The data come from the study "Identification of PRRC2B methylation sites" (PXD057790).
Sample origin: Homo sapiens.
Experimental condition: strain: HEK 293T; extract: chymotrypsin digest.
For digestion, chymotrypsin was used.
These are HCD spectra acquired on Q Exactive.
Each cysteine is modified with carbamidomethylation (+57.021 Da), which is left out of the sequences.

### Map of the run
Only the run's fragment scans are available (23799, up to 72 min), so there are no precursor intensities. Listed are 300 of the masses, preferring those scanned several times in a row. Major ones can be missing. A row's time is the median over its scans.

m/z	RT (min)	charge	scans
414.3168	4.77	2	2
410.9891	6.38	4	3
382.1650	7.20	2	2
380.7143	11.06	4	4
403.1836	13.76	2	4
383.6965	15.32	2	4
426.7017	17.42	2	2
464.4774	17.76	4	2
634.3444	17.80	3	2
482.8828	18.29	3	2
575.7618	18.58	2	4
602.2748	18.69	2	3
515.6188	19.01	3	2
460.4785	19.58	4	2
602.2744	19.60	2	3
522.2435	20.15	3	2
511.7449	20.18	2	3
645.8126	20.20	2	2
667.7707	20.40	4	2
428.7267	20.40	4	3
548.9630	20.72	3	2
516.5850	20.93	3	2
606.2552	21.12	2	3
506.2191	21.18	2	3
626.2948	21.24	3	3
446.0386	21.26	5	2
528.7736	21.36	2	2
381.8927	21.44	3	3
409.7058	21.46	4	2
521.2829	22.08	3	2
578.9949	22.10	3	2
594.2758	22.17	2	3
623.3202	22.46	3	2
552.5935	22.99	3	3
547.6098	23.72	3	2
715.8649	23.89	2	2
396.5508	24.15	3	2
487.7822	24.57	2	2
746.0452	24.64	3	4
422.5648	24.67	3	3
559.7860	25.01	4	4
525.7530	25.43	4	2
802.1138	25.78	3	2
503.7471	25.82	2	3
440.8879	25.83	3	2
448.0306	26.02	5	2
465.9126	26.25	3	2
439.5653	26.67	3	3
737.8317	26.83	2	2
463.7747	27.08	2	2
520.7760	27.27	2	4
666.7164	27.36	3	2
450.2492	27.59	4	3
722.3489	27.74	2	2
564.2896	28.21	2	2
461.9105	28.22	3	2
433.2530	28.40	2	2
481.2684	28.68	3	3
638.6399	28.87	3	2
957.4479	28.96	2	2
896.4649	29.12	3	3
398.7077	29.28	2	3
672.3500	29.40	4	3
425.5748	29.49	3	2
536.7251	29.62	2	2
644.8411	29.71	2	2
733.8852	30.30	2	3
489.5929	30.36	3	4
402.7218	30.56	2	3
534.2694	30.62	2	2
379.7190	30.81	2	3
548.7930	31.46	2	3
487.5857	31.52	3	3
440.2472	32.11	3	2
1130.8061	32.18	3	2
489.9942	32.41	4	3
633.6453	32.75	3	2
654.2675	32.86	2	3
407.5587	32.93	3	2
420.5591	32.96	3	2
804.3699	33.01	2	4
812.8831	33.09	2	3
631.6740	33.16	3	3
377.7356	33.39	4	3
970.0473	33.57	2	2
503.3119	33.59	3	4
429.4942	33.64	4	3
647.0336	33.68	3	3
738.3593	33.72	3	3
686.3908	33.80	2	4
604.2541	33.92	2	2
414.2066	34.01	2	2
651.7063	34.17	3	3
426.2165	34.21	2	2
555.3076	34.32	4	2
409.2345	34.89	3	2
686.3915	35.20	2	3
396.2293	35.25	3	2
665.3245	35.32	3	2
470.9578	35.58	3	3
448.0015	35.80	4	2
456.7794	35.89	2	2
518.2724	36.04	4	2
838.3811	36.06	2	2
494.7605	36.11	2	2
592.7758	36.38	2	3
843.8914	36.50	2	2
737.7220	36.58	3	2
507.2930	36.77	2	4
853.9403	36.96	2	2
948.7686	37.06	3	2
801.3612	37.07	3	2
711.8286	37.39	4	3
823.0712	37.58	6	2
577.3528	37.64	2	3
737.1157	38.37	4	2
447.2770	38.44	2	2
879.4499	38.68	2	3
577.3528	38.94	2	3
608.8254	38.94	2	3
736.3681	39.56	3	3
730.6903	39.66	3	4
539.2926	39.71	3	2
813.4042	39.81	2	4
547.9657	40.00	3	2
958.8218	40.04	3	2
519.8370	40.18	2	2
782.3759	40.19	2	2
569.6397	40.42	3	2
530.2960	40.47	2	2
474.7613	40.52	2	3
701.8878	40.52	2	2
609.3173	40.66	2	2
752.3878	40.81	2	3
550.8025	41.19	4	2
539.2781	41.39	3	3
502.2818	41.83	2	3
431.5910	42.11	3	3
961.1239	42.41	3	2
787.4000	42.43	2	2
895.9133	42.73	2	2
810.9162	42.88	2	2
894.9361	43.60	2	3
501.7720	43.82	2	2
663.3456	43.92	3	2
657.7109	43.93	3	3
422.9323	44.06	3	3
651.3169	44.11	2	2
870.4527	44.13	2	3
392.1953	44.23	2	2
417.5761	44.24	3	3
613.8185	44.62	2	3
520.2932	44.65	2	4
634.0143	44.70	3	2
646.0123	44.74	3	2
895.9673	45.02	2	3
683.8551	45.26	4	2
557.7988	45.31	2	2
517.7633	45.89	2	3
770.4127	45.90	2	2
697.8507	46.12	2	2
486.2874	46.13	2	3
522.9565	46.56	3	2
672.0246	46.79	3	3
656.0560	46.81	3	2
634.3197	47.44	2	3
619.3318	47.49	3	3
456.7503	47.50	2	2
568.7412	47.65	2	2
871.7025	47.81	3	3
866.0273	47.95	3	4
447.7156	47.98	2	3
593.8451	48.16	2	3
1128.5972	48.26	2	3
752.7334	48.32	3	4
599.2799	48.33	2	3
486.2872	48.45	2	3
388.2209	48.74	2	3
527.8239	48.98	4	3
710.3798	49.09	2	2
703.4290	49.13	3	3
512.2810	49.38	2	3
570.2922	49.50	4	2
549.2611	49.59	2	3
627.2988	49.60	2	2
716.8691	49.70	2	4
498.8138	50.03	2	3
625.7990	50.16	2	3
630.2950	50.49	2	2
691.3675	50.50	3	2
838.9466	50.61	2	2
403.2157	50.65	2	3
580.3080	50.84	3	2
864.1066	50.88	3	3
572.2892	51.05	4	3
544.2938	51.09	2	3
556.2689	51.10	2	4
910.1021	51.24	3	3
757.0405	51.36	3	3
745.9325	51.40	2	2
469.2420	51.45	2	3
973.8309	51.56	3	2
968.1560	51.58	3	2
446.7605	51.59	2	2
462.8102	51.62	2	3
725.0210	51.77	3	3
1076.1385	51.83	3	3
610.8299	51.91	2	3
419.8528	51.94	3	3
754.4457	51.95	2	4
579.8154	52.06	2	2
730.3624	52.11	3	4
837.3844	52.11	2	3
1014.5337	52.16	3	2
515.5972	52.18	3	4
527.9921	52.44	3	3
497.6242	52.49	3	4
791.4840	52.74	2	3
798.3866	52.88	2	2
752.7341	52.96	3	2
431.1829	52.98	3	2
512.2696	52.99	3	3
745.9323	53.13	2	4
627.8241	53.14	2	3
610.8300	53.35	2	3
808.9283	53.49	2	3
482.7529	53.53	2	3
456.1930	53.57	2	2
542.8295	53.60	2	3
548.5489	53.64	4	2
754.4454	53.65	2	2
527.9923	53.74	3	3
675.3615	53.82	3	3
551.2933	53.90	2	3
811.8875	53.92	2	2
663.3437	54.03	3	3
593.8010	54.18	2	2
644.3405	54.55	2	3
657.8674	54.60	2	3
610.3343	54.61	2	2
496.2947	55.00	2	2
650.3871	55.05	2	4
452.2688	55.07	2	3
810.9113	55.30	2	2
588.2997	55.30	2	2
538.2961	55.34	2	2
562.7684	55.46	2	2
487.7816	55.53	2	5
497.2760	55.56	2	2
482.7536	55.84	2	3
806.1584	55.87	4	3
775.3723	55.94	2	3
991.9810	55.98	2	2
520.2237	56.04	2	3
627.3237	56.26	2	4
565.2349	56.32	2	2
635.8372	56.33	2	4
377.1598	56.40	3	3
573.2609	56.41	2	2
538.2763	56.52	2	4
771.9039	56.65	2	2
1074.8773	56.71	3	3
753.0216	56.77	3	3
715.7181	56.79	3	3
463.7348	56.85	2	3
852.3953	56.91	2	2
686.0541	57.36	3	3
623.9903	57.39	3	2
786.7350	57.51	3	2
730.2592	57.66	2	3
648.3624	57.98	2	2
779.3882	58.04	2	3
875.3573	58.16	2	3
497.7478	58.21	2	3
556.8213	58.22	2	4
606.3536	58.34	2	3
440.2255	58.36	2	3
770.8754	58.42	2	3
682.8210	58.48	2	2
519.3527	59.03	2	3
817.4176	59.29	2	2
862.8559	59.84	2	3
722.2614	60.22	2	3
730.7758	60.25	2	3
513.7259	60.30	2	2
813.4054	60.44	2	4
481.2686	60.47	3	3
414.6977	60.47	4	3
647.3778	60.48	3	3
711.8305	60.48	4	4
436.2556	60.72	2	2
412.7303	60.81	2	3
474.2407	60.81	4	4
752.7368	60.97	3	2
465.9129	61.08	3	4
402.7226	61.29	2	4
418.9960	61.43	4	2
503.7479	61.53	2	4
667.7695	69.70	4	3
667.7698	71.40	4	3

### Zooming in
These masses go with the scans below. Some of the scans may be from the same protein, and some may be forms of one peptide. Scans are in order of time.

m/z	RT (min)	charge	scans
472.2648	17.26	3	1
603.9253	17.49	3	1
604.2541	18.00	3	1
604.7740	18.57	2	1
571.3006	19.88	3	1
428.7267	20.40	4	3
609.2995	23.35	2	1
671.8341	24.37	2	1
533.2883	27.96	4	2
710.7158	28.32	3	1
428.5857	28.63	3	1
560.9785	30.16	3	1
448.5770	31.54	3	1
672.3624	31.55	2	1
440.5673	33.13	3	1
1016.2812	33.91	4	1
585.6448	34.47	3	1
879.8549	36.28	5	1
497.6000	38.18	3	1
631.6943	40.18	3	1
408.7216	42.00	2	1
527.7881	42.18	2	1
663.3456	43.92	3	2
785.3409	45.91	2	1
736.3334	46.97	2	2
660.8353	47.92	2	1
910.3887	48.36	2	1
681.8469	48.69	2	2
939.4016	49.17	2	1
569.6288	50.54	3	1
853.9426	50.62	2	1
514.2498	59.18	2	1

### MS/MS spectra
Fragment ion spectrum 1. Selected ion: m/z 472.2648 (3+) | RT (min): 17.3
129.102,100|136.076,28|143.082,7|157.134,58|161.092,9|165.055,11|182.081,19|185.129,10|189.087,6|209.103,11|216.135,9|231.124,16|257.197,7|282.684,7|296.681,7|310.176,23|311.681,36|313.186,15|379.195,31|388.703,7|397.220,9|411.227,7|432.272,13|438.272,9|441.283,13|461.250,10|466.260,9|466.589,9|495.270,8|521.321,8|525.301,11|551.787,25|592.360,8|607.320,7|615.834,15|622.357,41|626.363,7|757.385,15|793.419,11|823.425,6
Labelled peaks:
| m/z | ion |
|---|---|
| 182.081 | y1 |
| 310.176 | y2 |
| 438.272 | y3 |
| 525.301 | y4 |
| 622.357 | y5 |
| 311.681 | y5^2 |
| 823.425 | y7 |
| 551.787 | y10^2 |
| 615.834 | y11^2 |
| 185.129 | b2 |
| 521.321 | b5 |
| 592.360 | b6 |
| 296.681 | b6^2 |
| 397.220 | b8^2 |
| 607.320 | y11-17^2 |
| 432.272 | b4-18 |
| 388.703 | b8-17^2 |
| 157.134 | a2 |
| 466.260 | p-18^3 |
| 466.589 | p-17^3 |
| 143.082 | internal AA |
| 209.103 | internal HA |
| 216.135 | internal SK |
| 257.197 | internal KK |
| 313.186 | internal PSK |
| 441.283 | internal PSKK |
| 136.076 | Imm-Y |
Putative peptide: AIKHAASNPSKKY
Est. probability: 99%

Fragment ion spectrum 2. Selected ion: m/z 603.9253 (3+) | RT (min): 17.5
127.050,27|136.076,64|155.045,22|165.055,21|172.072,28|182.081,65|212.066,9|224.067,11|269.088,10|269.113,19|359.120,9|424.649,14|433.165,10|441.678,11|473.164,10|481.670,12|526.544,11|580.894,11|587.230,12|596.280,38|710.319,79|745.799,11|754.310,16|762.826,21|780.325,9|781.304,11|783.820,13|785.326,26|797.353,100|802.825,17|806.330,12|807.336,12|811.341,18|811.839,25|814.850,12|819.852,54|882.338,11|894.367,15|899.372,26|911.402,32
Labelled peaks:
| m/z | ion |
|---|---|
| 182.081 | y1 |
| 269.113 | y2 |
| 596.280 | y5 |
| 710.319 | y6 |
| 797.353 | y7 |
| 911.402 | y8 |
| 762.826 | y13^2 |
| 819.852 | y14^2 |
| 172.072 | b2 |
| 785.326 | b7 |
| 899.372 | b8 |
| 814.850 | b15^2 |
| 780.325 | y7-17 |
| 894.367 | y8-17 |
| 754.310 | y13-17^2 |
| 811.341 | y14-17^2 |
| 155.045 | b2-17 |
| 269.088 | b3-17 |
| 882.338 | b8-17 |
| 441.678 | b8-17^2 |
| 806.330 | b15-17^2 |
| 136.076 | Imm-Y |
| 811.839 | y14-17^2 iso1 |
Putative peptide: GNNNRDNNNSNNRGSY
Est. probability: 99%

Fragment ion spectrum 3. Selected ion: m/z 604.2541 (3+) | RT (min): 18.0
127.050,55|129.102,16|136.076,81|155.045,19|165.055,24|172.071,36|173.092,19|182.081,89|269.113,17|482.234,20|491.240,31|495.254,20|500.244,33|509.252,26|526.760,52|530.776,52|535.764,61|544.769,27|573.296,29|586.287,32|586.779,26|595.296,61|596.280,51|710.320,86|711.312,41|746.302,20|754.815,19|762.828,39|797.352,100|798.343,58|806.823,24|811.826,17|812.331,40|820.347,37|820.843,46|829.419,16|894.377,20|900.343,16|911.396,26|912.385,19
Compared with scan 2, this peptide measures about 0.99 Da heavier. Recurring here: that scan's b2, y1, y2, y5, y6, y7, y8 and y13^2. Moved by the same mass, divided by the ion's charge: scan 2's b8 to 900.343, y14^2 to 820.347.
Labelled peaks:
| m/z | ion |
|---|---|
| 182.081 | y1 |
| 269.113 | y2 |
| 482.234 | y4 |
| 596.280 | y5 |
| 710.320 | y6 |
| 797.352 | y7 |
| 911.396 | y8 |
| 762.828 | y13^2 |
| 820.347 | y14^2 |
| 172.071 | b2 |
| 900.343 | b8 |
| 894.377 | y8-17 |
| 811.826 | y14-17^2 |
| 155.045 | b2-17 |
| 806.823 | b15-17^2 |
| 136.076 | Imm-Y |
| 820.843 | y14^2 iso1 |
Putative peptide: GNN[+0.9840]NRDNNNSNNRGSY
Est. probability: 90%

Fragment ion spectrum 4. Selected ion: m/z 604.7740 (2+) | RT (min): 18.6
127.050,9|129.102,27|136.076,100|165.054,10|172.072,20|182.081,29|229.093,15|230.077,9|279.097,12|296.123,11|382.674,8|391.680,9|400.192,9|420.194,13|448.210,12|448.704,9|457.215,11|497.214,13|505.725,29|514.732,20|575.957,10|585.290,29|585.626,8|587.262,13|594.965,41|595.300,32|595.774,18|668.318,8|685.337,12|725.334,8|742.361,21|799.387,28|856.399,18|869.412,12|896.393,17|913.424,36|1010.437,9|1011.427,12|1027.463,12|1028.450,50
Labelled peaks:
| m/z | ion |
|---|---|
| 182.081 | y1 |
| 296.123 | y2 |
| 685.337 | b7 |
| 742.361 | b8 |
| 799.387 | b9 |
| 400.192 | b9^2 |
| 856.399 | b10 |
| 913.424 | b11 |
| 457.215 | b11^2 |
| 1027.463 | b12 |
| 279.097 | y2-17 |
| 668.318 | b7-17 |
| 725.334 | b8-17 |
| 391.680 | b9-17^2 |
| 420.194 | b10-17^2 |
| 896.393 | b11-17 |
| 448.210 | b11-18^2 |
| 448.704 | b11-17^2 |
| 1010.437 | b12-17 |
| 505.725 | b12-17^2 |
| 595.774 | p-18^2 |
| 172.072 | internal GN |
| 229.093 | internal GGN |
| 136.076 | Imm-Y |
Putative peptide: QNR[+28.0313]GGGSGGGGNY
Est. probability: 80%

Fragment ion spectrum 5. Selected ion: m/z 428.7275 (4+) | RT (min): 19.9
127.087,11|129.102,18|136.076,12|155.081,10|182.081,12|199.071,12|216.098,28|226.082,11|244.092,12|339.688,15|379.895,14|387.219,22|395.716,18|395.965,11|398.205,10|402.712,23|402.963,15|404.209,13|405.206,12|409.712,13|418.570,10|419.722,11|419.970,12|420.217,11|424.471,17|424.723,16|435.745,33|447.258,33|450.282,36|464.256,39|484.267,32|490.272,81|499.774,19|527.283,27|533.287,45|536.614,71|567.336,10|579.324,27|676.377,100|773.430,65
Labelled peaks:
| m/z | ion |
|---|---|
| 450.282 | y3 |
| 579.324 | y4 |
| 676.377 | y5 |
| 773.430 | y6 |
| 387.219 | y6^2 |
| 435.745 | y7^2 |
| 464.256 | y8^2 |
| 499.774 | y9^2 |
| 447.258 | y12^3 |
| 490.272 | y13^3 |
| 533.287 | y14^3 |
| 244.092 | b2 |
| 226.082 | b2-18 |
| 216.098 | a2 |
| 424.471 | p-17^4 |
| 127.087 | internal GP-28 |
| 155.081 | internal GP |
| 424.723 | p-17^4 iso1 |
Putative peptide: NEEGRKAGPPPEKRF
Est. probability: 99%

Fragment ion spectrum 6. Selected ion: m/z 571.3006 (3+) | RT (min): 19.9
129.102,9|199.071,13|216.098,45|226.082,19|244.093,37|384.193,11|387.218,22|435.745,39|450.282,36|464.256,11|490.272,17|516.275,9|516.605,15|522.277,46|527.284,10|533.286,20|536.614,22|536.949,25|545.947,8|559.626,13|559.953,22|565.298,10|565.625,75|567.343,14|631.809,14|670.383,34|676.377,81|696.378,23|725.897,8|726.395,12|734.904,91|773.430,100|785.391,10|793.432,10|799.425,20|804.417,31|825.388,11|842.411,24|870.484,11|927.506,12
Same neutral mass as scan 5, at another charge and at about the same time. Recurring here: scan 5's y3, y5, y6, y6^2, y7^2, y8^2, y13^3 and y14^3.
Labelled peaks:
| m/z | ion |
|---|---|
| 450.282 | y3 |
| 676.377 | y5 |
| 773.430 | y6 |
| 387.218 | y6^2 |
| 870.484 | y7 |
| 435.745 | y7^2 |
| 927.506 | y8 |
| 464.256 | y8^2 |
| 670.383 | y12^2 |
| 734.904 | y13^2 |
| 490.272 | y13^3 |
| 799.425 | y14^2 |
| 533.286 | y14^3 |
| 244.093 | b2 |
| 785.391 | b7 |
| 842.411 | b8 |
| 631.809 | b12^2 |
| 725.897 | y13-18^2 |
| 726.395 | y13-17^2 |
| 226.082 | b2-18 |
| 384.193 | b7-18^2 |
| 825.388 | b8-17 |
| 216.098 | a2 |
| 565.298 | p-18^3 |
| 565.625 | p-17^3 |
Putative peptide: NEEGRKAGPPPEKRF
Est. probability: 99%

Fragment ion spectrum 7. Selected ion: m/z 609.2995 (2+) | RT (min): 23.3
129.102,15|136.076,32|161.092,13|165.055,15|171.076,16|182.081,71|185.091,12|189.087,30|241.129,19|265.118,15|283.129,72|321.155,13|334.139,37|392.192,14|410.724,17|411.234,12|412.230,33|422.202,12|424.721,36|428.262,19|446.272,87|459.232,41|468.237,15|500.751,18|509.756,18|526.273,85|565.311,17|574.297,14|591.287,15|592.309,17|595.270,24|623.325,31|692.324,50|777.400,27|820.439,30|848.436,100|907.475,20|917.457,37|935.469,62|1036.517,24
Labelled peaks:
| m/z | ion |
|---|---|
| 182.081 | y1 |
| 283.129 | y2 |
| 595.270 | y6 |
| 692.324 | y7 |
| 185.091 | b2 |
| 412.230 | b4 |
| 526.273 | b5 |
| 623.325 | b6 |
| 777.400 | b8 |
| 848.436 | b9 |
| 424.721 | b9^2 |
| 935.469 | b10 |
| 468.237 | b10^2 |
| 1036.517 | b11 |
| 265.118 | y2-18 |
| 917.457 | b10-18 |
| 459.232 | b10-18^2 |
| 509.756 | b11-18^2 |
| 820.439 | a9 |
| 907.475 | a10 |
| 161.092 | internal ST-28 |
| 171.076 | internal ST-18 |
| 189.087 | internal ST |
| 136.076 | Imm-Y |
Putative peptide: SPARNPPGASTY
Est. probability: 99%

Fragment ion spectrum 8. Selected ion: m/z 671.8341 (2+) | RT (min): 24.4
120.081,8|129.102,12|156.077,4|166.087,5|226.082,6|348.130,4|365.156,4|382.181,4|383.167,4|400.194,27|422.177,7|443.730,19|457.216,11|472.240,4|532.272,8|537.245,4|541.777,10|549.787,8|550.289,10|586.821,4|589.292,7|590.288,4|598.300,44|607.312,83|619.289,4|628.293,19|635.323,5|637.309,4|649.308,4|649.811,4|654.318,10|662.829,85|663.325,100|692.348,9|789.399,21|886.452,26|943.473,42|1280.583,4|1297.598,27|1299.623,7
Labelled peaks:
| m/z | ion |
|---|---|
| 166.087 | y1 |
| 635.323 | y6 |
| 692.348 | y7 |
| 789.399 | y8 |
| 886.452 | y9 |
| 443.730 | y9^2 |
| 943.473 | y10 |
| 472.240 | y10^2 |
| 550.289 | y11^2 |
| 607.312 | y12^2 |
| 400.194 | b3 |
| 457.216 | b4 |
| 532.272 | b10^2 |
| 589.292 | b12^2 |
| 541.777 | y11-17^2 |
| 226.082 | b2-18 |
| 382.181 | b3-18 |
| 383.167 | b3-17 |
| 537.245 | b5-17 |
| 662.829 | p-18^2 |
| 663.325 | p-17^2 |
| 120.081 | Imm-F |
Putative peptide: ENRGPPGGNR[+28.0313]GGF
Est. probability: 85%

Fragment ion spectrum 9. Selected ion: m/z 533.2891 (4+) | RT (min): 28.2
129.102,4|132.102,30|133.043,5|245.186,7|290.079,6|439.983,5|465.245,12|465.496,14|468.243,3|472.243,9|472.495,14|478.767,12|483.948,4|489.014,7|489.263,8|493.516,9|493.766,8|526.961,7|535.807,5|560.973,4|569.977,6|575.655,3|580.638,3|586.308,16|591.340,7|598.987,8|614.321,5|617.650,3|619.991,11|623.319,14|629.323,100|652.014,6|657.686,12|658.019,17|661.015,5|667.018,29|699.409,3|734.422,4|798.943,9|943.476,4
Labelled peaks:
| m/z | ion |
|---|---|
| 132.102 | y1 |
| 245.186 | y2 |
| 478.767 | b9^2 |
| 591.340 | b11^2 |
| 734.422 | b14^2 |
| 798.943 | b15^2 |
| 586.308 | b16^3 |
| 943.476 | b17^2 |
| 629.323 | b17^3 |
| 667.018 | b18^3 |
| 290.079 | internal EC |
| 133.043 | Imm-C(cam) |
Putative peptide: SERIRGTVGPKSKAECEIL
Est. probability: 90%

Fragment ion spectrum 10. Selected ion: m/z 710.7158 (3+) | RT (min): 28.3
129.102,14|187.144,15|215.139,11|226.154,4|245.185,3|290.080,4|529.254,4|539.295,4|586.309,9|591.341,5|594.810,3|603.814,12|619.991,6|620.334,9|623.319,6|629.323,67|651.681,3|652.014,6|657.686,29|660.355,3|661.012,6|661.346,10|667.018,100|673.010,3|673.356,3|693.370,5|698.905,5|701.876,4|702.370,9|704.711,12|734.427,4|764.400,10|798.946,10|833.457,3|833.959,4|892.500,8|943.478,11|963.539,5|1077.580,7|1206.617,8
The same neutral mass as scan 9, in a different charge state and at about the same time. The peaks in common include that scan's b11^2, b14^2, b15^2, b17^2 and y2.
Labelled peaks:
| m/z | ion |
|---|---|
| 245.185 | y2 |
| 1077.580 | y9 |
| 591.341 | b11^2 |
| 698.905 | b13^2 |
| 734.427 | b14^2 |
| 798.946 | b15^2 |
| 943.478 | b17^2 |
| 704.711 | p-18^3 |
Putative peptide: SERIRGTVGPKSKAECEIL
Est. probability: 90%

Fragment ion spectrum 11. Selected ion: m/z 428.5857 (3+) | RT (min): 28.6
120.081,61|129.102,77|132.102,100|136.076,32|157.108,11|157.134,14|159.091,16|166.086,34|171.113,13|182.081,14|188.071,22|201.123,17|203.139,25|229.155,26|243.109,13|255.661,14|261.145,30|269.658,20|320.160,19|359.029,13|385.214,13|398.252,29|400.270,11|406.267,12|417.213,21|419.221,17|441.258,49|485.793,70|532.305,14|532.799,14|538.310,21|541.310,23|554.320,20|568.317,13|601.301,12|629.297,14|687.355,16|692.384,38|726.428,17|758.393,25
Labelled peaks:
| m/z | ion |
|---|---|
| 132.102 | y1 |
| 203.139 | y2 |
| 398.252 | b3 |
| 726.428 | b6 |
| 541.310 | b10^2 |
| 532.305 | b10-18^2 |
| 532.799 | b10-17^2 |
| 568.317 | b11-17^2 |
| 243.109 | internal GGQ |
Putative peptide: RIQKEALGGQAL
Est. probability: 90%
Probably mixed in: VARNPPGF, 2+, precursor 429.24. Ions: y1 166.086, b2 171.113, y3 320.160, y4 417.213, b4 441.258, b5 538.310, y6 687.355, b7 692.384, y7 758.393

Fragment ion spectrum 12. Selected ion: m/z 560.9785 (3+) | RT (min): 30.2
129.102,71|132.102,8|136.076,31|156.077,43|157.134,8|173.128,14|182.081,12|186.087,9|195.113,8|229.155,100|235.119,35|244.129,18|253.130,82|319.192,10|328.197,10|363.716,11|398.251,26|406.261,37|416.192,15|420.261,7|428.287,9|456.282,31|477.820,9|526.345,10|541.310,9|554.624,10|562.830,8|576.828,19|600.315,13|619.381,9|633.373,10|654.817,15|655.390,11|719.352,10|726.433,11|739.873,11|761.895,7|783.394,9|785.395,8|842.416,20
Compared with scan 11, the neutral mass is about 397.18 Da heavier. Shared peaks include that scan's b3, b6 and b10^2. Shifted by that mass: scan 11's y2 to 600.315 (y5 here).
Labelled peaks:
| m/z | ion |
|---|---|
| 156.077 | y1 |
| 253.130 | y2 |
| 416.192 | y3 |
| 600.315 | y5 |
| 785.395 | y7 |
| 842.416 | y8 |
| 398.251 | b3 |
| 526.345 | b4 |
| 655.390 | b5 |
| 328.197 | b5^2 |
| 726.433 | b6 |
| 363.716 | b6^2 |
| 420.261 | b7^2 |
| 541.310 | b10^2 |
| 576.828 | b11^2 |
| 633.373 | b12^2 |
| 235.119 | y2-18 |
| 319.192 | b5-18^2 |
| 186.087 | internal GQ |
| 136.076 | Imm-Y |
Putative peptide: RIQKEALGGQALYPH
Est. probability: 99%

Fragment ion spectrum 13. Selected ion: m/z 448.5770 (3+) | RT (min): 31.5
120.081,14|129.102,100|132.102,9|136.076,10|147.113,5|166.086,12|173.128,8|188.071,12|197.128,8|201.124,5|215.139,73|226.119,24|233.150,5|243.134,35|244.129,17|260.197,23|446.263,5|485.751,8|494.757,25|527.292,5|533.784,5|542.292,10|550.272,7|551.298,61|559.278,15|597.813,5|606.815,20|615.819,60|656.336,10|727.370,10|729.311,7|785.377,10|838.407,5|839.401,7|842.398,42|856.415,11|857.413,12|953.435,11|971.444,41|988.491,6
Labelled peaks:
| m/z | ion |
|---|---|
| 132.102 | y1 |
| 260.197 | y2 |
| 446.263 | y4 |
| 494.757 | y8^2 |
| 551.298 | y9^2 |
| 615.819 | y10^2 |
| 243.134 | b2 |
| 606.815 | b10^2 |
| 485.751 | y8-18^2 |
| 542.292 | y9-18^2 |
| 597.813 | b10-18^2 |
| 215.139 | a2 |
| 244.129 | internal DK |
| 527.292 | internal ELQR |
Putative peptide: IELQREEADKL
Est. probability: 99%

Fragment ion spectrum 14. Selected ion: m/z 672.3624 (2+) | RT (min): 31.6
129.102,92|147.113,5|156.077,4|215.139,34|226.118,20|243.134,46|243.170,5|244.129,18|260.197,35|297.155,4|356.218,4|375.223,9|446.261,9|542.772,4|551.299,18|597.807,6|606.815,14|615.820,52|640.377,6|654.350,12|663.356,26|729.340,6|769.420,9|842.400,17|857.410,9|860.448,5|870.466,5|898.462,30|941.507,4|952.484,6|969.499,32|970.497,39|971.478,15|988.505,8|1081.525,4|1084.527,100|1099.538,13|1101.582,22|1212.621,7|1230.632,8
The same neutral mass as scan 13, at another charge and at about the same time. Recurring here: scan 13's b2, b10^2, y2, y4, y9^2 and y10^2.
Labelled peaks:
| m/z | ion |
|---|---|
| 260.197 | y2 |
| 375.223 | y3 |
| 446.261 | y4 |
| 860.448 | y7 |
| 988.505 | y8 |
| 1101.582 | y9 |
| 551.299 | y9^2 |
| 1230.632 | y10 |
| 615.820 | y10^2 |
| 243.134 | b2 |
| 356.218 | b3 |
| 640.377 | b5 |
| 769.420 | b6 |
| 898.462 | b7 |
| 969.499 | b8 |
| 1084.527 | b9 |
| 542.772 | b9^2 |
| 1212.621 | b10 |
| 606.815 | b10^2 |
| 243.170 | y2-17 |
| 970.497 | y8-18 |
| 971.478 | y8-17 |
| 597.807 | b10-18^2 |
| 215.139 | a2 |
| 870.466 | a7 |
| 941.507 | a8 |
| 663.356 | p-18^2 |
| 244.129 | internal DK |
Putative peptide: IELQREEADKL
Est. probability: 99%

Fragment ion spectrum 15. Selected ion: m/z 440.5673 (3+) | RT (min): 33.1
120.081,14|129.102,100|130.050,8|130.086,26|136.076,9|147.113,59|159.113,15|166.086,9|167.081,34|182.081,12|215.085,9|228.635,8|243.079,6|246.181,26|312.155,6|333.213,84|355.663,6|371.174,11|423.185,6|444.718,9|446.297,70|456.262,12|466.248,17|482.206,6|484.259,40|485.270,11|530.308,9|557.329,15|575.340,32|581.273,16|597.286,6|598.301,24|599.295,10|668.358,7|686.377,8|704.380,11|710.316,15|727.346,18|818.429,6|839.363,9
Labelled peaks:
| m/z | ion |
|---|---|
| 147.113 | y1 |
| 246.181 | y2 |
| 333.213 | y3 |
| 446.297 | y4 |
| 575.340 | y5 |
| 704.380 | y6 |
| 818.429 | y7 |
| 530.308 | y9^2 |
| 129.102 | y1-18 |
| 130.086 | y1-17 |
| 557.329 | y5-18 |
| 686.377 | y6-18 |
| 243.079 | b2-18 |
| 371.174 | b3-18 |
| 484.259 | b4-18 |
| 598.301 | b5-18 |
| 727.346 | b6-18 |
| 485.270 | internal KINE |
Putative peptide: EMKINEEISVK
Est. probability: 99%

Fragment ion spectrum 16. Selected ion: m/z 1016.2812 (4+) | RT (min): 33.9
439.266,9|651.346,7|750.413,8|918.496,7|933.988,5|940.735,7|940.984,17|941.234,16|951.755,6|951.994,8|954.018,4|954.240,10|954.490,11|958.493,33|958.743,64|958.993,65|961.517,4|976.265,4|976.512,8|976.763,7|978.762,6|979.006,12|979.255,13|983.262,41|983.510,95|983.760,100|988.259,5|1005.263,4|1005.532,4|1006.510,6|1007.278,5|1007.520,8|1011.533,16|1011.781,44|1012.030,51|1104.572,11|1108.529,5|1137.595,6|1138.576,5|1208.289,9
Labelled peaks:
| m/z | ion |
|---|---|
| 439.266 | y4 |
| 651.346 | y6 |
| 750.413 | y7 |
| 1012.030 | y18^2 |
| 918.496 | b23^3 |
| 1104.572 | b28^3 |
| 1137.595 | b29^3 |
| 1208.289 | b31^3 |
| 976.512 | y9-17 |
| 1138.576 | y20-18^2 |
| 1011.533 | p-18^4 |
| 1011.781 | p-17^4 |
Putative peptide: QRKAIVICPTDEDLKDRTIKRTDEEGKDVPDHAVL as its M+1 isotope
Est. probability: 60%

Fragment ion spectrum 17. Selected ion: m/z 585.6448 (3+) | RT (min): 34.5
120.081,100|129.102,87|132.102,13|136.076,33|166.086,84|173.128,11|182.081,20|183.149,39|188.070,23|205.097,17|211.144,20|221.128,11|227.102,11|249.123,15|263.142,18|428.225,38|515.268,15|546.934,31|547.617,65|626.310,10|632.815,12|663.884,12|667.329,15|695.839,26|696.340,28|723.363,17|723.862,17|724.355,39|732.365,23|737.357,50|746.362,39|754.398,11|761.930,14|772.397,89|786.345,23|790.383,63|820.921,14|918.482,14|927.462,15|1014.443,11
Labelled peaks:
| m/z | ion |
|---|---|
| 166.086 | y1 |
| 790.383 | y6 |
| 918.482 | y7 |
| 723.862 | y12^2 |
| 772.397 | y13^2 |
| 515.268 | y13^3 |
| 820.921 | y14^2 |
| 547.617 | y14^3 |
| 211.144 | b2 |
| 723.363 | b7 |
| 183.149 | a2 |
| 626.310 | internal PEASQL |
| 120.081 | Imm-F |
Putative peptide: LPPEASQLKPDRQQF as its M+1 isotope
Est. probability: 99%

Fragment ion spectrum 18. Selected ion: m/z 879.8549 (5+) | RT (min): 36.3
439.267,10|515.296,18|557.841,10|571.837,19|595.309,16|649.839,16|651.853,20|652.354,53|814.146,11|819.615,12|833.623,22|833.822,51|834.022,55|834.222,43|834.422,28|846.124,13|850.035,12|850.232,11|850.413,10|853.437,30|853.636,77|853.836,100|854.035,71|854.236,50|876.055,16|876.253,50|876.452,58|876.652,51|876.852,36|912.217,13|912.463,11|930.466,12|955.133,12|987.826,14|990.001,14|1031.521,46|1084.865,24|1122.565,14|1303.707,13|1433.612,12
Labelled peaks:
| m/z | ion |
|---|---|
| 439.267 | y4 |
| 1031.521 | y27^3 |
| 1084.865 | y28^3 |
| 1122.565 | y29^3 |
| 515.296 | b9^2 |
| 571.837 | b10^2 |
| 651.853 | b11^2 |
| 876.055 | p-18^5 |
| 876.253 | p-17^5 |
| 652.354 | b11^2 iso1 |
| 876.452 | p-17^5 iso1 |
| 876.652 | p-17^5 iso2 |
| 876.852 | p-17^5 iso3 |
Putative peptide: EGFQRKAIVICPTDEDLKDRTIKRTDEEGKDVPDHAVL as its M+1 isotope
Est. probability: 60%

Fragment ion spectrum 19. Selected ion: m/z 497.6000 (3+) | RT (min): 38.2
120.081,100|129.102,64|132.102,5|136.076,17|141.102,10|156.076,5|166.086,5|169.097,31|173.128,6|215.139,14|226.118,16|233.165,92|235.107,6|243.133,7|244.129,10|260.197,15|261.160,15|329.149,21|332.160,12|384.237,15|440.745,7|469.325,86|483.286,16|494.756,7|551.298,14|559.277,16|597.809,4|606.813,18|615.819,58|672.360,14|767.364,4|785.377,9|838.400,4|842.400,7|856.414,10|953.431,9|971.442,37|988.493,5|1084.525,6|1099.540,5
Compared with scan 14, the neutral mass is about 147.07 Da heavier. The peaks in common include scan 14's y2, y9^2 and y10^2.
Labelled peaks:
| m/z | ion |
|---|---|
| 132.102 | y1 |
| 260.197 | y2 |
| 494.756 | y8^2 |
| 551.298 | y9^2 |
| 615.819 | y10^2 |
| 672.360 | y11^2 |
| 261.160 | b2 |
| 606.813 | y10-18^2 |
| 1099.540 | b9-17 |
| 233.165 | a2 |
| 215.139 | internal IE-28 |
| 243.133 | internal IE |
| 244.129 | internal DK |
| 120.081 | Imm-F |
Putative peptide: FIELQREEADKL
Est. probability: 99%

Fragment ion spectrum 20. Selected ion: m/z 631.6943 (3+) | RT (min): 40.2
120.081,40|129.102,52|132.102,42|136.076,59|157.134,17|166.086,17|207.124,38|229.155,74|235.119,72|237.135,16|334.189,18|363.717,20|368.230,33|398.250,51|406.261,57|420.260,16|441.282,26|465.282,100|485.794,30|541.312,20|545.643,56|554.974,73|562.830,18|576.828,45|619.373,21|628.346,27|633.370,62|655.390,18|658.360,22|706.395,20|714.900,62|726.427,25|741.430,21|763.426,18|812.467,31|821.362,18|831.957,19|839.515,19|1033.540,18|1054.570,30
Against scan 12, the neutral mass is about 212.15 Da heavier. The peaks in common include scan 12's b3, b5, b6, b6^2, b7^2, b10^2, b11^2 and b12^2. Moved by the same mass: scan 12's y1 to 368.230 (y3 here), y2 to 465.282 (y4 here), y3 to 628.346 (y5 here), y5 to 812.467 (y7 here), y8 to 1054.570 (y10 here).
Labelled peaks:
| m/z | ion |
|---|---|
| 132.102 | y1 |
| 368.230 | y3 |
| 465.282 | y4 |
| 628.346 | y5 |
| 741.430 | y6 |
| 812.467 | y7 |
| 1054.570 | y10 |
| 398.250 | b3 |
| 655.390 | b5 |
| 726.427 | b6 |
| 363.717 | b6^2 |
| 839.515 | b7 |
| 420.260 | b7^2 |
| 541.312 | b10^2 |
| 576.828 | b11^2 |
| 633.370 | b12^2 |
| 714.900 | b13^2 |
| 763.426 | b14^2 |
| 831.957 | b15^2 |
| 706.395 | b13-17^2 |
| 207.124 | internal PH-28 |
| 235.119 | internal PH |
| 237.135 | internal HV |
| 334.189 | internal PHV |
| 136.076 | Imm-Y |
Putative peptide: RIQKEALGGQALYPHVL
Est. probability: 99%

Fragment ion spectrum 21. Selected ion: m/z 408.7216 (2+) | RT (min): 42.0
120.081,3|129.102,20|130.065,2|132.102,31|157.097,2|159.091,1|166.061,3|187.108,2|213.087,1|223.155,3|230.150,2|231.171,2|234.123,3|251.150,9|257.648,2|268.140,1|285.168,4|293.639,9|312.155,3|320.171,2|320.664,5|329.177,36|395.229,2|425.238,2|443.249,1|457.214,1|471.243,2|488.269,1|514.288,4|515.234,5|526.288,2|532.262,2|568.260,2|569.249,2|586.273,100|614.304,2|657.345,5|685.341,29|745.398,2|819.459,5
Labelled peaks:
| m/z | ion |
|---|---|
| 132.102 | y1 |
| 231.171 | y2 |
| 745.398 | y6 |
| 285.168 | b3 |
| 471.243 | b4 |
| 586.273 | b5 |
| 293.639 | b5^2 |
| 685.341 | b6 |
| 268.140 | b3-17 |
| 568.260 | b5-18 |
| 569.249 | b5-17 |
| 443.249 | a4 |
| 657.345 | a6 |
| 515.234 | internal GRWD |
| 159.091 | Imm-W |
Putative peptide: AGRWDVL
Est. probability: 99%

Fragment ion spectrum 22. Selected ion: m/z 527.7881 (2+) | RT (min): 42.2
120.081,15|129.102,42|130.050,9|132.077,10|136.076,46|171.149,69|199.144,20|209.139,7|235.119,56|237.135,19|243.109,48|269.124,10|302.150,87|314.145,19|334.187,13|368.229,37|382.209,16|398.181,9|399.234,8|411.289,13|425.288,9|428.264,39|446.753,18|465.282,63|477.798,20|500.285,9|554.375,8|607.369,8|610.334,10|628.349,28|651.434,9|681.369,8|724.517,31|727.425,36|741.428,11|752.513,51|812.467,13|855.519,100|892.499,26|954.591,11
Compared with scan 20, this peptide measures about 838.50 Da lighter. The peaks in common include scan 20's y3, y4, y5, y6 and y7.
Labelled peaks:
| m/z | ion |
|---|---|
| 368.229 | y3 |
| 465.282 | y4 |
| 628.349 | y5 |
| 741.428 | y6 |
| 812.467 | y7 |
| 243.109 | b3 |
| 314.145 | b4 |
| 334.187 | internal PHV |
| 398.181 | internal YPH |
| 136.076 | Imm-Y |
Putative peptide: GGQALYPHVL
Est. probability: 99%
Probably mixed in: VVKVRGLPW, 2+, precursor 527.33. Ions: b2 199.144, y2 302.150, y6 727.425, b7 752.513, y7 855.519, y8 954.591

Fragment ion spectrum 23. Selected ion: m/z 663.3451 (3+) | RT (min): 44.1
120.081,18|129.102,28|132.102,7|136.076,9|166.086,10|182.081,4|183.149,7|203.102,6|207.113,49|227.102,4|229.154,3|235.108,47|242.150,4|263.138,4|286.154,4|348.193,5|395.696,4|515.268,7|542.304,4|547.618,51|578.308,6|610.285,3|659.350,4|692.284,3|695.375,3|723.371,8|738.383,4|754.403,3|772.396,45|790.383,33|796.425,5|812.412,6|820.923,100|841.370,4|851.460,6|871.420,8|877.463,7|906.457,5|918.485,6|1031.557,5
Labelled peaks:
| m/z | ion |
|---|---|
| 166.086 | y1 |
| 578.308 | y4 |
| 790.383 | y6 |
| 395.696 | y6^2 |
| 918.485 | y7 |
| 1031.557 | y8 |
| 659.350 | y11^2 |
| 772.396 | y13^2 |
| 820.923 | y14^2 |
| 547.618 | y14^3 |
| 877.463 | y15^2 |
| 235.108 | b2 |
| 348.193 | b3 |
| 542.304 | b5 |
| 812.412 | y14-17^2 |
| 207.113 | a2 |
| 227.102 | internal PE |
| 242.150 | internal QL |
| 610.285 | internal PPEASQ |
| 120.081 | Imm-F |
Putative peptide: SFLPPEASQLKPDRQQF
Est. probability: 99%

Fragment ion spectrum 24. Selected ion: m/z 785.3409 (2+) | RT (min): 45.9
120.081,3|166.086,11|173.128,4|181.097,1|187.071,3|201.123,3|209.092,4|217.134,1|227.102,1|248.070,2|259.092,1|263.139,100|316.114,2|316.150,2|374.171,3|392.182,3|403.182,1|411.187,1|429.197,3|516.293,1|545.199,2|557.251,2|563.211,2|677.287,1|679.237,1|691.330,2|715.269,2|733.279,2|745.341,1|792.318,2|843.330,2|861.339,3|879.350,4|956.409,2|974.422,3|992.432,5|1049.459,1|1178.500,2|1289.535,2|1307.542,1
Labelled peaks:
| m/z | ion |
|---|---|
| 166.086 | y1 |
| 263.139 | y2 |
| 392.182 | y3 |
| 691.330 | y6 |
| 201.123 | b2 |
| 316.150 | b3 |
| 403.182 | b4 |
| 563.211 | b5 |
| 879.350 | b8 |
| 992.432 | b9 |
| 1049.459 | b10 |
| 1178.500 | b11 |
| 1307.542 | b12 |
| 374.171 | y3-18 |
| 545.199 | b5-18 |
| 733.279 | b7-18 |
| 861.339 | b8-18 |
| 974.422 | b9-18 |
| 1289.535 | b12-18 |
| 173.128 | a2 |
| 187.071 | internal GE |
| 209.092 | internal EP-18 |
| 227.102 | internal EP |
| 248.070 | internal SC |
| 259.092 | internal EE |
| 316.114 | internal GEE |
| 429.197 | internal LGEE |
| 120.081 | Imm-F |
Putative peptide: SLDSCSTQLGEEPF
Est. probability: 99%

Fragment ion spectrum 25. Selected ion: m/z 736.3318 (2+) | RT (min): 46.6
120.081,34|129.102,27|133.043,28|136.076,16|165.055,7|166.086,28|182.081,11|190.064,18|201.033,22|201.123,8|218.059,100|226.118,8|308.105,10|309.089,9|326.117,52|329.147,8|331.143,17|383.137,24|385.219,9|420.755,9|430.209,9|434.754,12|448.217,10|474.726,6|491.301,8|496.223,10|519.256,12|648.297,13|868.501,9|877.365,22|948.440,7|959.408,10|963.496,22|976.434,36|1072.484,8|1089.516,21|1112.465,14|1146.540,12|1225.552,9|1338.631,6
Labelled peaks:
| m/z | ion |
|---|---|
| 166.086 | y1 |
| 326.117 | y2 |
| 383.137 | y3 |
| 496.223 | y4 |
| 448.217 | b4 |
| 519.256 | b5 |
| 648.297 | b6 |
| 877.365 | b8 |
| 976.434 | b9 |
| 1089.516 | b10 |
| 1146.540 | b11 |
| 308.105 | y2-18 |
| 430.209 | b4-18 |
| 959.408 | b9-17 |
| 1072.484 | b10-17 |
| 948.440 | a9 |
| 190.064 | internal GC-28 |
| 218.059 | internal GC |
| 329.147 | internal NDV |
| 331.143 | internal IGC |
| 120.081 | Imm-F |
| 133.043 | Imm-C(cam) |
Putative peptide: GDKFAENDVIGCF
Est. probability: 99%

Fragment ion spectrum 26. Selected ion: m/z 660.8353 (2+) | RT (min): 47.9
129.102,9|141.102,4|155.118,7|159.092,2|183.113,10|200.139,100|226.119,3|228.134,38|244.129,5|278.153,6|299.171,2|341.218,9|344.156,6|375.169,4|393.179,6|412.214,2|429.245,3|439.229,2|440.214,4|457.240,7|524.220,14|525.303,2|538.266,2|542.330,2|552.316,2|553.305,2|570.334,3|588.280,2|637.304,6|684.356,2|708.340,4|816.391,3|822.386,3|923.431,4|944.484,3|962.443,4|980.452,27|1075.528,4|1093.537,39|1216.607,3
Labelled peaks:
| m/z | ion |
|---|---|
| 278.153 | y2 |
| 393.179 | y3 |
| 524.220 | y4 |
| 637.304 | y5 |
| 708.340 | y6 |
| 822.386 | y7 |
| 923.431 | y8 |
| 980.452 | y9 |
| 1093.537 | y10 |
| 228.134 | b2 |
| 341.218 | b3 |
| 375.169 | y3-18 |
| 962.443 | y9-18 |
| 1075.528 | y10-18 |
| 538.266 | y10-18^2 |
| 200.139 | a2 |
| 244.129 | internal DK |
| 299.171 | internal NAI |
| 344.156 | internal GTNA |
Putative peptide: NILGTNAIMDKM
Est. probability: 99%

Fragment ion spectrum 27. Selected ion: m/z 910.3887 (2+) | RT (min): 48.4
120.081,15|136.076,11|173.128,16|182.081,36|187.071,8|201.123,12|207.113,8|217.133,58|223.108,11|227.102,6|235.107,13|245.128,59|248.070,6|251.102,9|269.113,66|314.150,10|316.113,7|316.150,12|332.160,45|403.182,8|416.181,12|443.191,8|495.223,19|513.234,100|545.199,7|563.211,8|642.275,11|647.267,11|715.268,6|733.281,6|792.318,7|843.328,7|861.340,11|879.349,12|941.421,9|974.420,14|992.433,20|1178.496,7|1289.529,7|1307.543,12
Against scan 24, this peptide measures about 250.10 Da heavier. Recurring here: that scan's b2, b3, b4, b5, b8, b9, b11 and b12. Shifted by that mass: scan 24's y1 to 416.181 (y3 here), y2 to 513.234 (y4 here), y3 to 642.275 (y5 here), y6 to 941.421 (y8 here).
Labelled peaks:
| m/z | ion |
|---|---|
| 182.081 | y1 |
| 269.113 | y2 |
| 416.181 | y3 |
| 513.234 | y4 |
| 642.275 | y5 |
| 941.421 | y8 |
| 201.123 | b2 |
| 316.150 | b3 |
| 403.182 | b4 |
| 563.211 | b5 |
| 879.349 | b8 |
| 992.433 | b9 |
| 1178.496 | b11 |
| 1307.543 | b12 |
| 251.102 | y2-18 |
| 495.223 | y4-18 |
| 545.199 | b5-18 |
| 733.281 | b7-18 |
| 861.340 | b8-18 |
| 974.420 | b9-18 |
| 1289.529 | b12-18 |
| 173.128 | a2 |
| 187.071 | internal GE |
| 207.113 | internal FS-28 |
| 217.133 | internal PF-28 |
| 227.102 | internal EP |
| 235.107 | internal FS |
| 245.128 | internal PF |
| 248.070 | internal SC |
| 314.150 | internal PFS-18 |
| 316.113 | internal GEE |
| 332.160 | internal PFS |
| 120.081 | Imm-F |
| 136.076 | Imm-Y |
Putative peptide: SLDSCSTQLGEEPFSY
Est. probability: 99%

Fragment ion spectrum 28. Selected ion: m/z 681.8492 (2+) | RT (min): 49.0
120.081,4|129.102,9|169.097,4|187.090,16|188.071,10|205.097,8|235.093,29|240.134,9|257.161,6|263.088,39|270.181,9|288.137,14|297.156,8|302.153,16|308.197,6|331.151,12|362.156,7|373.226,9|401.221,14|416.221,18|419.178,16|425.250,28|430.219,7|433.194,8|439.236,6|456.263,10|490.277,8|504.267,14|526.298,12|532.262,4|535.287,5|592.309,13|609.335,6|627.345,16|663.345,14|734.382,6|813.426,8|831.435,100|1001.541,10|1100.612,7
Labelled peaks:
| m/z | ion |
|---|---|
| 205.097 | y1 |
| 535.287 | y4 |
| 592.309 | y5 |
| 663.345 | y6 |
| 734.382 | y7 |
| 831.435 | y8 |
| 416.221 | y8^2 |
| 1001.541 | y10 |
| 1100.612 | y11 |
| 263.088 | b2 |
| 362.156 | b3 |
| 419.178 | b4 |
| 532.262 | b5 |
| 288.137 | y2-18 |
| 813.426 | y8-18 |
| 235.093 | a2 |
| 504.267 | a5 |
| 169.097 | internal PA |
| 240.134 | internal PAA |
| 257.161 | internal AGK |
| 270.181 | internal VGL |
| 297.156 | internal PAAG |
| 401.221 | internal MVGL |
| 425.250 | internal PAAGK |
| 526.298 | internal PAAGKT |
Putative peptide: MMVGLPAAGKTTW
Est. probability: 99%

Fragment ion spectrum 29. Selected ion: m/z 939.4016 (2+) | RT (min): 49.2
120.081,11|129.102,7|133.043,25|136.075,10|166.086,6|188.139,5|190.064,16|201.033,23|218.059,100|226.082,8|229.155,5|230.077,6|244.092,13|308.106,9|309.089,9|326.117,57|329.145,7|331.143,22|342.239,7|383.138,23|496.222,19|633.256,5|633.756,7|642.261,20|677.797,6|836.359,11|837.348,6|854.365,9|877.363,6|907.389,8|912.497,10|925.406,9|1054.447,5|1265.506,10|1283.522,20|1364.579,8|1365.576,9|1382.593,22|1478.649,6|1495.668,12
Relative to scan 25, this peptide measures about 406.14 Da heavier. Recurring here: scan 25's y1, y2, y3 and y4. Shifted by that mass: that scan's b4 to 854.365 (b7 here), b5 to 925.406 (b8 here), b6 to 1054.447 (b9 here), b8 to 1283.522 (b11 here), b9 to 1382.593 (b12 here).
Labelled peaks:
| m/z | ion |
|---|---|
| 166.086 | y1 |
| 326.117 | y2 |
| 383.138 | y3 |
| 496.222 | y4 |
| 244.092 | b2 |
| 854.365 | b7 |
| 925.406 | b8 |
| 1054.447 | b9 |
| 1283.522 | b11 |
| 642.261 | b11^2 |
| 1382.593 | b12 |
| 1495.668 | b13 |
| 308.106 | y2-18 |
| 226.082 | b2-18 |
| 836.359 | b7-18 |
| 837.348 | b7-17 |
| 907.389 | b8-18 |
| 1265.506 | b11-18 |
| 633.256 | b11-18^2 |
| 1364.579 | b12-18 |
| 1478.649 | b13-17 |
| 190.064 | internal GC-28 |
| 218.059 | internal GC |
| 230.077 | internal ND |
| 329.145 | internal NDV |
| 331.143 | internal IGC |
| 120.081 | Imm-F |
| 133.043 | Imm-C(cam) |
| 136.075 | Imm-Y |
| 633.756 | b11-18^2 iso1 |
| 1365.576 | b12-18 iso1 |
Putative peptide: ENYGDKFAENDVIGCF
Est. probability: 99%

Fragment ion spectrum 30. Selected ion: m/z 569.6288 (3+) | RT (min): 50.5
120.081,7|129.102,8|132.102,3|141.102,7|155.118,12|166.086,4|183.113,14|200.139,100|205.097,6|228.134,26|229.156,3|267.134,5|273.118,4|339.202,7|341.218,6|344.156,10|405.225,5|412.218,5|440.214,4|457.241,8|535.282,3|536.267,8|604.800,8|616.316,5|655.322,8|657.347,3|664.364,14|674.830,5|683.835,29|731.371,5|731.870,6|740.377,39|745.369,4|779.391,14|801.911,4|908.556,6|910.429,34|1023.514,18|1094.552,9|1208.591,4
Against scan 26, this peptide measures about 386.21 Da heavier. The peaks in common include scan 26's b2 and b3. Shifted by that mass: that scan's y2 to 664.364 (y5 here), y3 to 779.391 (y6 here), y4 to 910.429 (y7 here), y5 to 1023.514 (y8 here), y6 to 1094.552 (y9 here).
Labelled peaks:
| m/z | ion |
|---|---|
| 405.225 | y3 |
| 536.267 | y4 |
| 664.364 | y5 |
| 779.391 | y6 |
| 910.429 | y7 |
| 1023.514 | y8 |
| 1094.552 | y9 |
| 1208.591 | y10 |
| 604.800 | y10^2 |
| 655.322 | y11^2 |
| 683.835 | y12^2 |
| 740.377 | y13^2 |
| 228.134 | b2 |
| 341.218 | b3 |
| 674.830 | y12-18^2 |
| 731.371 | y13-18^2 |
| 731.870 | y13-17^2 |
| 200.139 | a2 |
| 273.118 | internal GTN |
| 344.156 | internal GTNA |
Putative peptide: NILGTNAIMDKMRVM
Est. probability: 99%

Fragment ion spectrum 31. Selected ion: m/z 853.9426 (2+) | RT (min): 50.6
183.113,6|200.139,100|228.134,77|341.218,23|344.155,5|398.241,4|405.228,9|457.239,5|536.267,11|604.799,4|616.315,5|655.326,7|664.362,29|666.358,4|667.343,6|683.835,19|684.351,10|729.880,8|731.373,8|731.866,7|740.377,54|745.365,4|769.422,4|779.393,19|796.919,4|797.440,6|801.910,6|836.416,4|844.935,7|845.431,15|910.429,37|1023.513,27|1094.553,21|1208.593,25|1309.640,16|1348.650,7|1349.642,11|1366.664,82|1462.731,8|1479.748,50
The same neutral mass as scan 30, at another charge and at about the same time. Recurring here: scan 30's y7, y8, y9, y10, y10^2, y11^2, y12^2 and y13^2.
Labelled peaks:
| m/z | ion |
|---|---|
| 405.228 | y3 |
| 536.267 | y4 |
| 664.362 | y5 |
| 779.393 | y6 |
| 910.429 | y7 |
| 1023.513 | y8 |
| 1094.553 | y9 |
| 1208.593 | y10 |
| 604.799 | y10^2 |
| 1309.640 | y11 |
| 655.326 | y11^2 |
| 1366.664 | y12 |
| 683.835 | y12^2 |
| 1479.748 | y13 |
| 740.377 | y13^2 |
| 796.919 | y14^2 |
| 228.134 | b2 |
| 341.218 | b3 |
| 398.241 | b4 |
| 729.880 | b13^2 |
| 1348.650 | y12-18 |
| 1349.642 | y12-17 |
| 1462.731 | y13-17 |
| 731.373 | y13-18^2 |
| 731.866 | y13-17^2 |
| 666.358 | b7-18 |
| 667.343 | b7-17 |
| 200.139 | a2 |
| 844.935 | p-18^2 |
| 845.431 | p-17^2 |
| 344.155 | internal GTNA |
Putative peptide: NILGTNAIMDKMRVM
Est. probability: 99%

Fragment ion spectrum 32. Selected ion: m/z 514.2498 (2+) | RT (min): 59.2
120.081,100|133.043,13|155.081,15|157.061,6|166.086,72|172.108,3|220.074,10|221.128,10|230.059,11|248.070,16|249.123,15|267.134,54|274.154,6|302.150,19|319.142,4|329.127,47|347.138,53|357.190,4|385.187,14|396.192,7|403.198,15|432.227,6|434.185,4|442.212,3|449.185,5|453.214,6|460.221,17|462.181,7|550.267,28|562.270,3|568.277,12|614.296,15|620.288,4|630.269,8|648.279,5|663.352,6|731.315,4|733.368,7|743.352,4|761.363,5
Labelled peaks:
| m/z | ion |
|---|---|
| 166.086 | y1 |
| 267.134 | y2 |
| 568.277 | y5 |
| 248.070 | b2 |
| 347.138 | b3 |
| 460.221 | b4 |
| 614.296 | b6 |
| 761.363 | b7 |
| 249.123 | y2-18 |
| 396.192 | y3-18 |
| 453.214 | y4-18 |
| 550.267 | y5-18 |
| 663.352 | y6-18 |
| 230.059 | b2-18 |
| 329.127 | b3-18 |
| 442.212 | b4-18 |
| 743.352 | b7-18 |
| 133.043 | a1 |
| 220.074 | a2 |
| 319.142 | a3 |
| 432.227 | a4 |
| 733.368 | a7 |
| 155.081 | internal PG |
| 302.150 | internal PGF |
| 403.198 | internal PGFT |
| 120.081 | Imm-F |
Putative peptide: CSVLPGFTF
Est. probability: 99%

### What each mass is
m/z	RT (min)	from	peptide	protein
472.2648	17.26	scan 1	AIKHAASNPSKKY	HNRNPUL1
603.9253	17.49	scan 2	GNNNRDNNNSNNRGSY	HNRNPUL1
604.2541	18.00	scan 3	GNN[+0.9840]NRDNNNSNNRGSY	HNRNPUL1
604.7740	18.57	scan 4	QNR[+28.0313]GGGSGGGGNY (uncertain)	HNRNPUL1, if the peptide is right
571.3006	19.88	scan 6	NEEGRKAGPPPEKRF	HNRNPUL1
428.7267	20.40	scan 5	NEEGRKAGPPPEKRF	HNRNPUL1
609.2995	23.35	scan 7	SPARNPPGASTY	HNRNPUL1
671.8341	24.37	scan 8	ENRGPPGGNR[+28.0313]GGF	HNRNPUL1
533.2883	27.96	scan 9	SERIRGTVGPKSKAECEIL	HNRNPUL1
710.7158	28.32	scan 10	SERIRGTVGPKSKAECEIL	HNRNPUL1
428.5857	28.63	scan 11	RIQKEALGGQAL	HNRNPUL1
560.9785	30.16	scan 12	RIQKEALGGQALYPH	HNRNPUL1
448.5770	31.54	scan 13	IELQREEADKL	HNRNPUL1
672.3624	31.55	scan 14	IELQREEADKL	HNRNPUL1
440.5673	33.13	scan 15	EMKINEEISVK	HNRNPUL1
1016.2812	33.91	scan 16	QRKAIVICPTDEDLKDRTIKRTDEEGKDVPDHAVL as its M+1 isotope (uncertain)	HNRNPUL1, if the peptide is right
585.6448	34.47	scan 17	LPPEASQLKPDRQQF as its M+1 isotope	HNRNPUL1
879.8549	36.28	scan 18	EGFQRKAIVICPTDEDLKDRTIKRTDEEGKDVPDHAVL as its M+1 isotope (uncertain)	HNRNPUL1, if the peptide is right
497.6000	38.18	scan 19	FIELQREEADKL	HNRNPUL1
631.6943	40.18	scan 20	RIQKEALGGQALYPHVL	HNRNPUL1
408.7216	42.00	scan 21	AGRWDVL	HNRNPUL1
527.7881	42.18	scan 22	GGQALYPHVL	HNRNPUL1
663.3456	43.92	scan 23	SFLPPEASQLKPDRQQF	HNRNPUL1
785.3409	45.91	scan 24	SLDSCSTQLGEEPF	HNRNPUL1
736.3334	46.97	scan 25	GDKFAENDVIGCF	HNRNPUL1
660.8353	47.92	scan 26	NILGTNAIMDKM	HNRNPUL1
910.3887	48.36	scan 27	SLDSCSTQLGEEPFSY	HNRNPUL1
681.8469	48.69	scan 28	MMVGLPAAGKTTW	HNRNPUL1
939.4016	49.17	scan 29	ENYGDKFAENDVIGCF	HNRNPUL1
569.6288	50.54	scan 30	NILGTNAIMDKMRVM	HNRNPUL1
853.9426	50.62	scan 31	NILGTNAIMDKMRVM	HNRNPUL1
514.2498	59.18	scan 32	CSVLPGFTF	HNRNPUL1

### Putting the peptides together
- Scans 1, 2, 3, 5, 6, 7, 8, 9, 10, 11, 12, 13, 14, 15, 17, 19, 20, 21, 22, 23, 24, 25, 26, 27, 28, 29, 30, 31 and 32: 24 peptides of Heterogeneous nuclear ribonucleoprotein U-like protein 1 (HNRNPUL1, Q9BUJ2). These scans cover residues 152-168, 260-270, 287-302, 317-332, 357-373, 391-399, 406-465, 474-480, 579-590, 595-609, 630-642, 673-688 and 718-729 of its 856 residues. Scans 4, 16 and 18 may belong here too.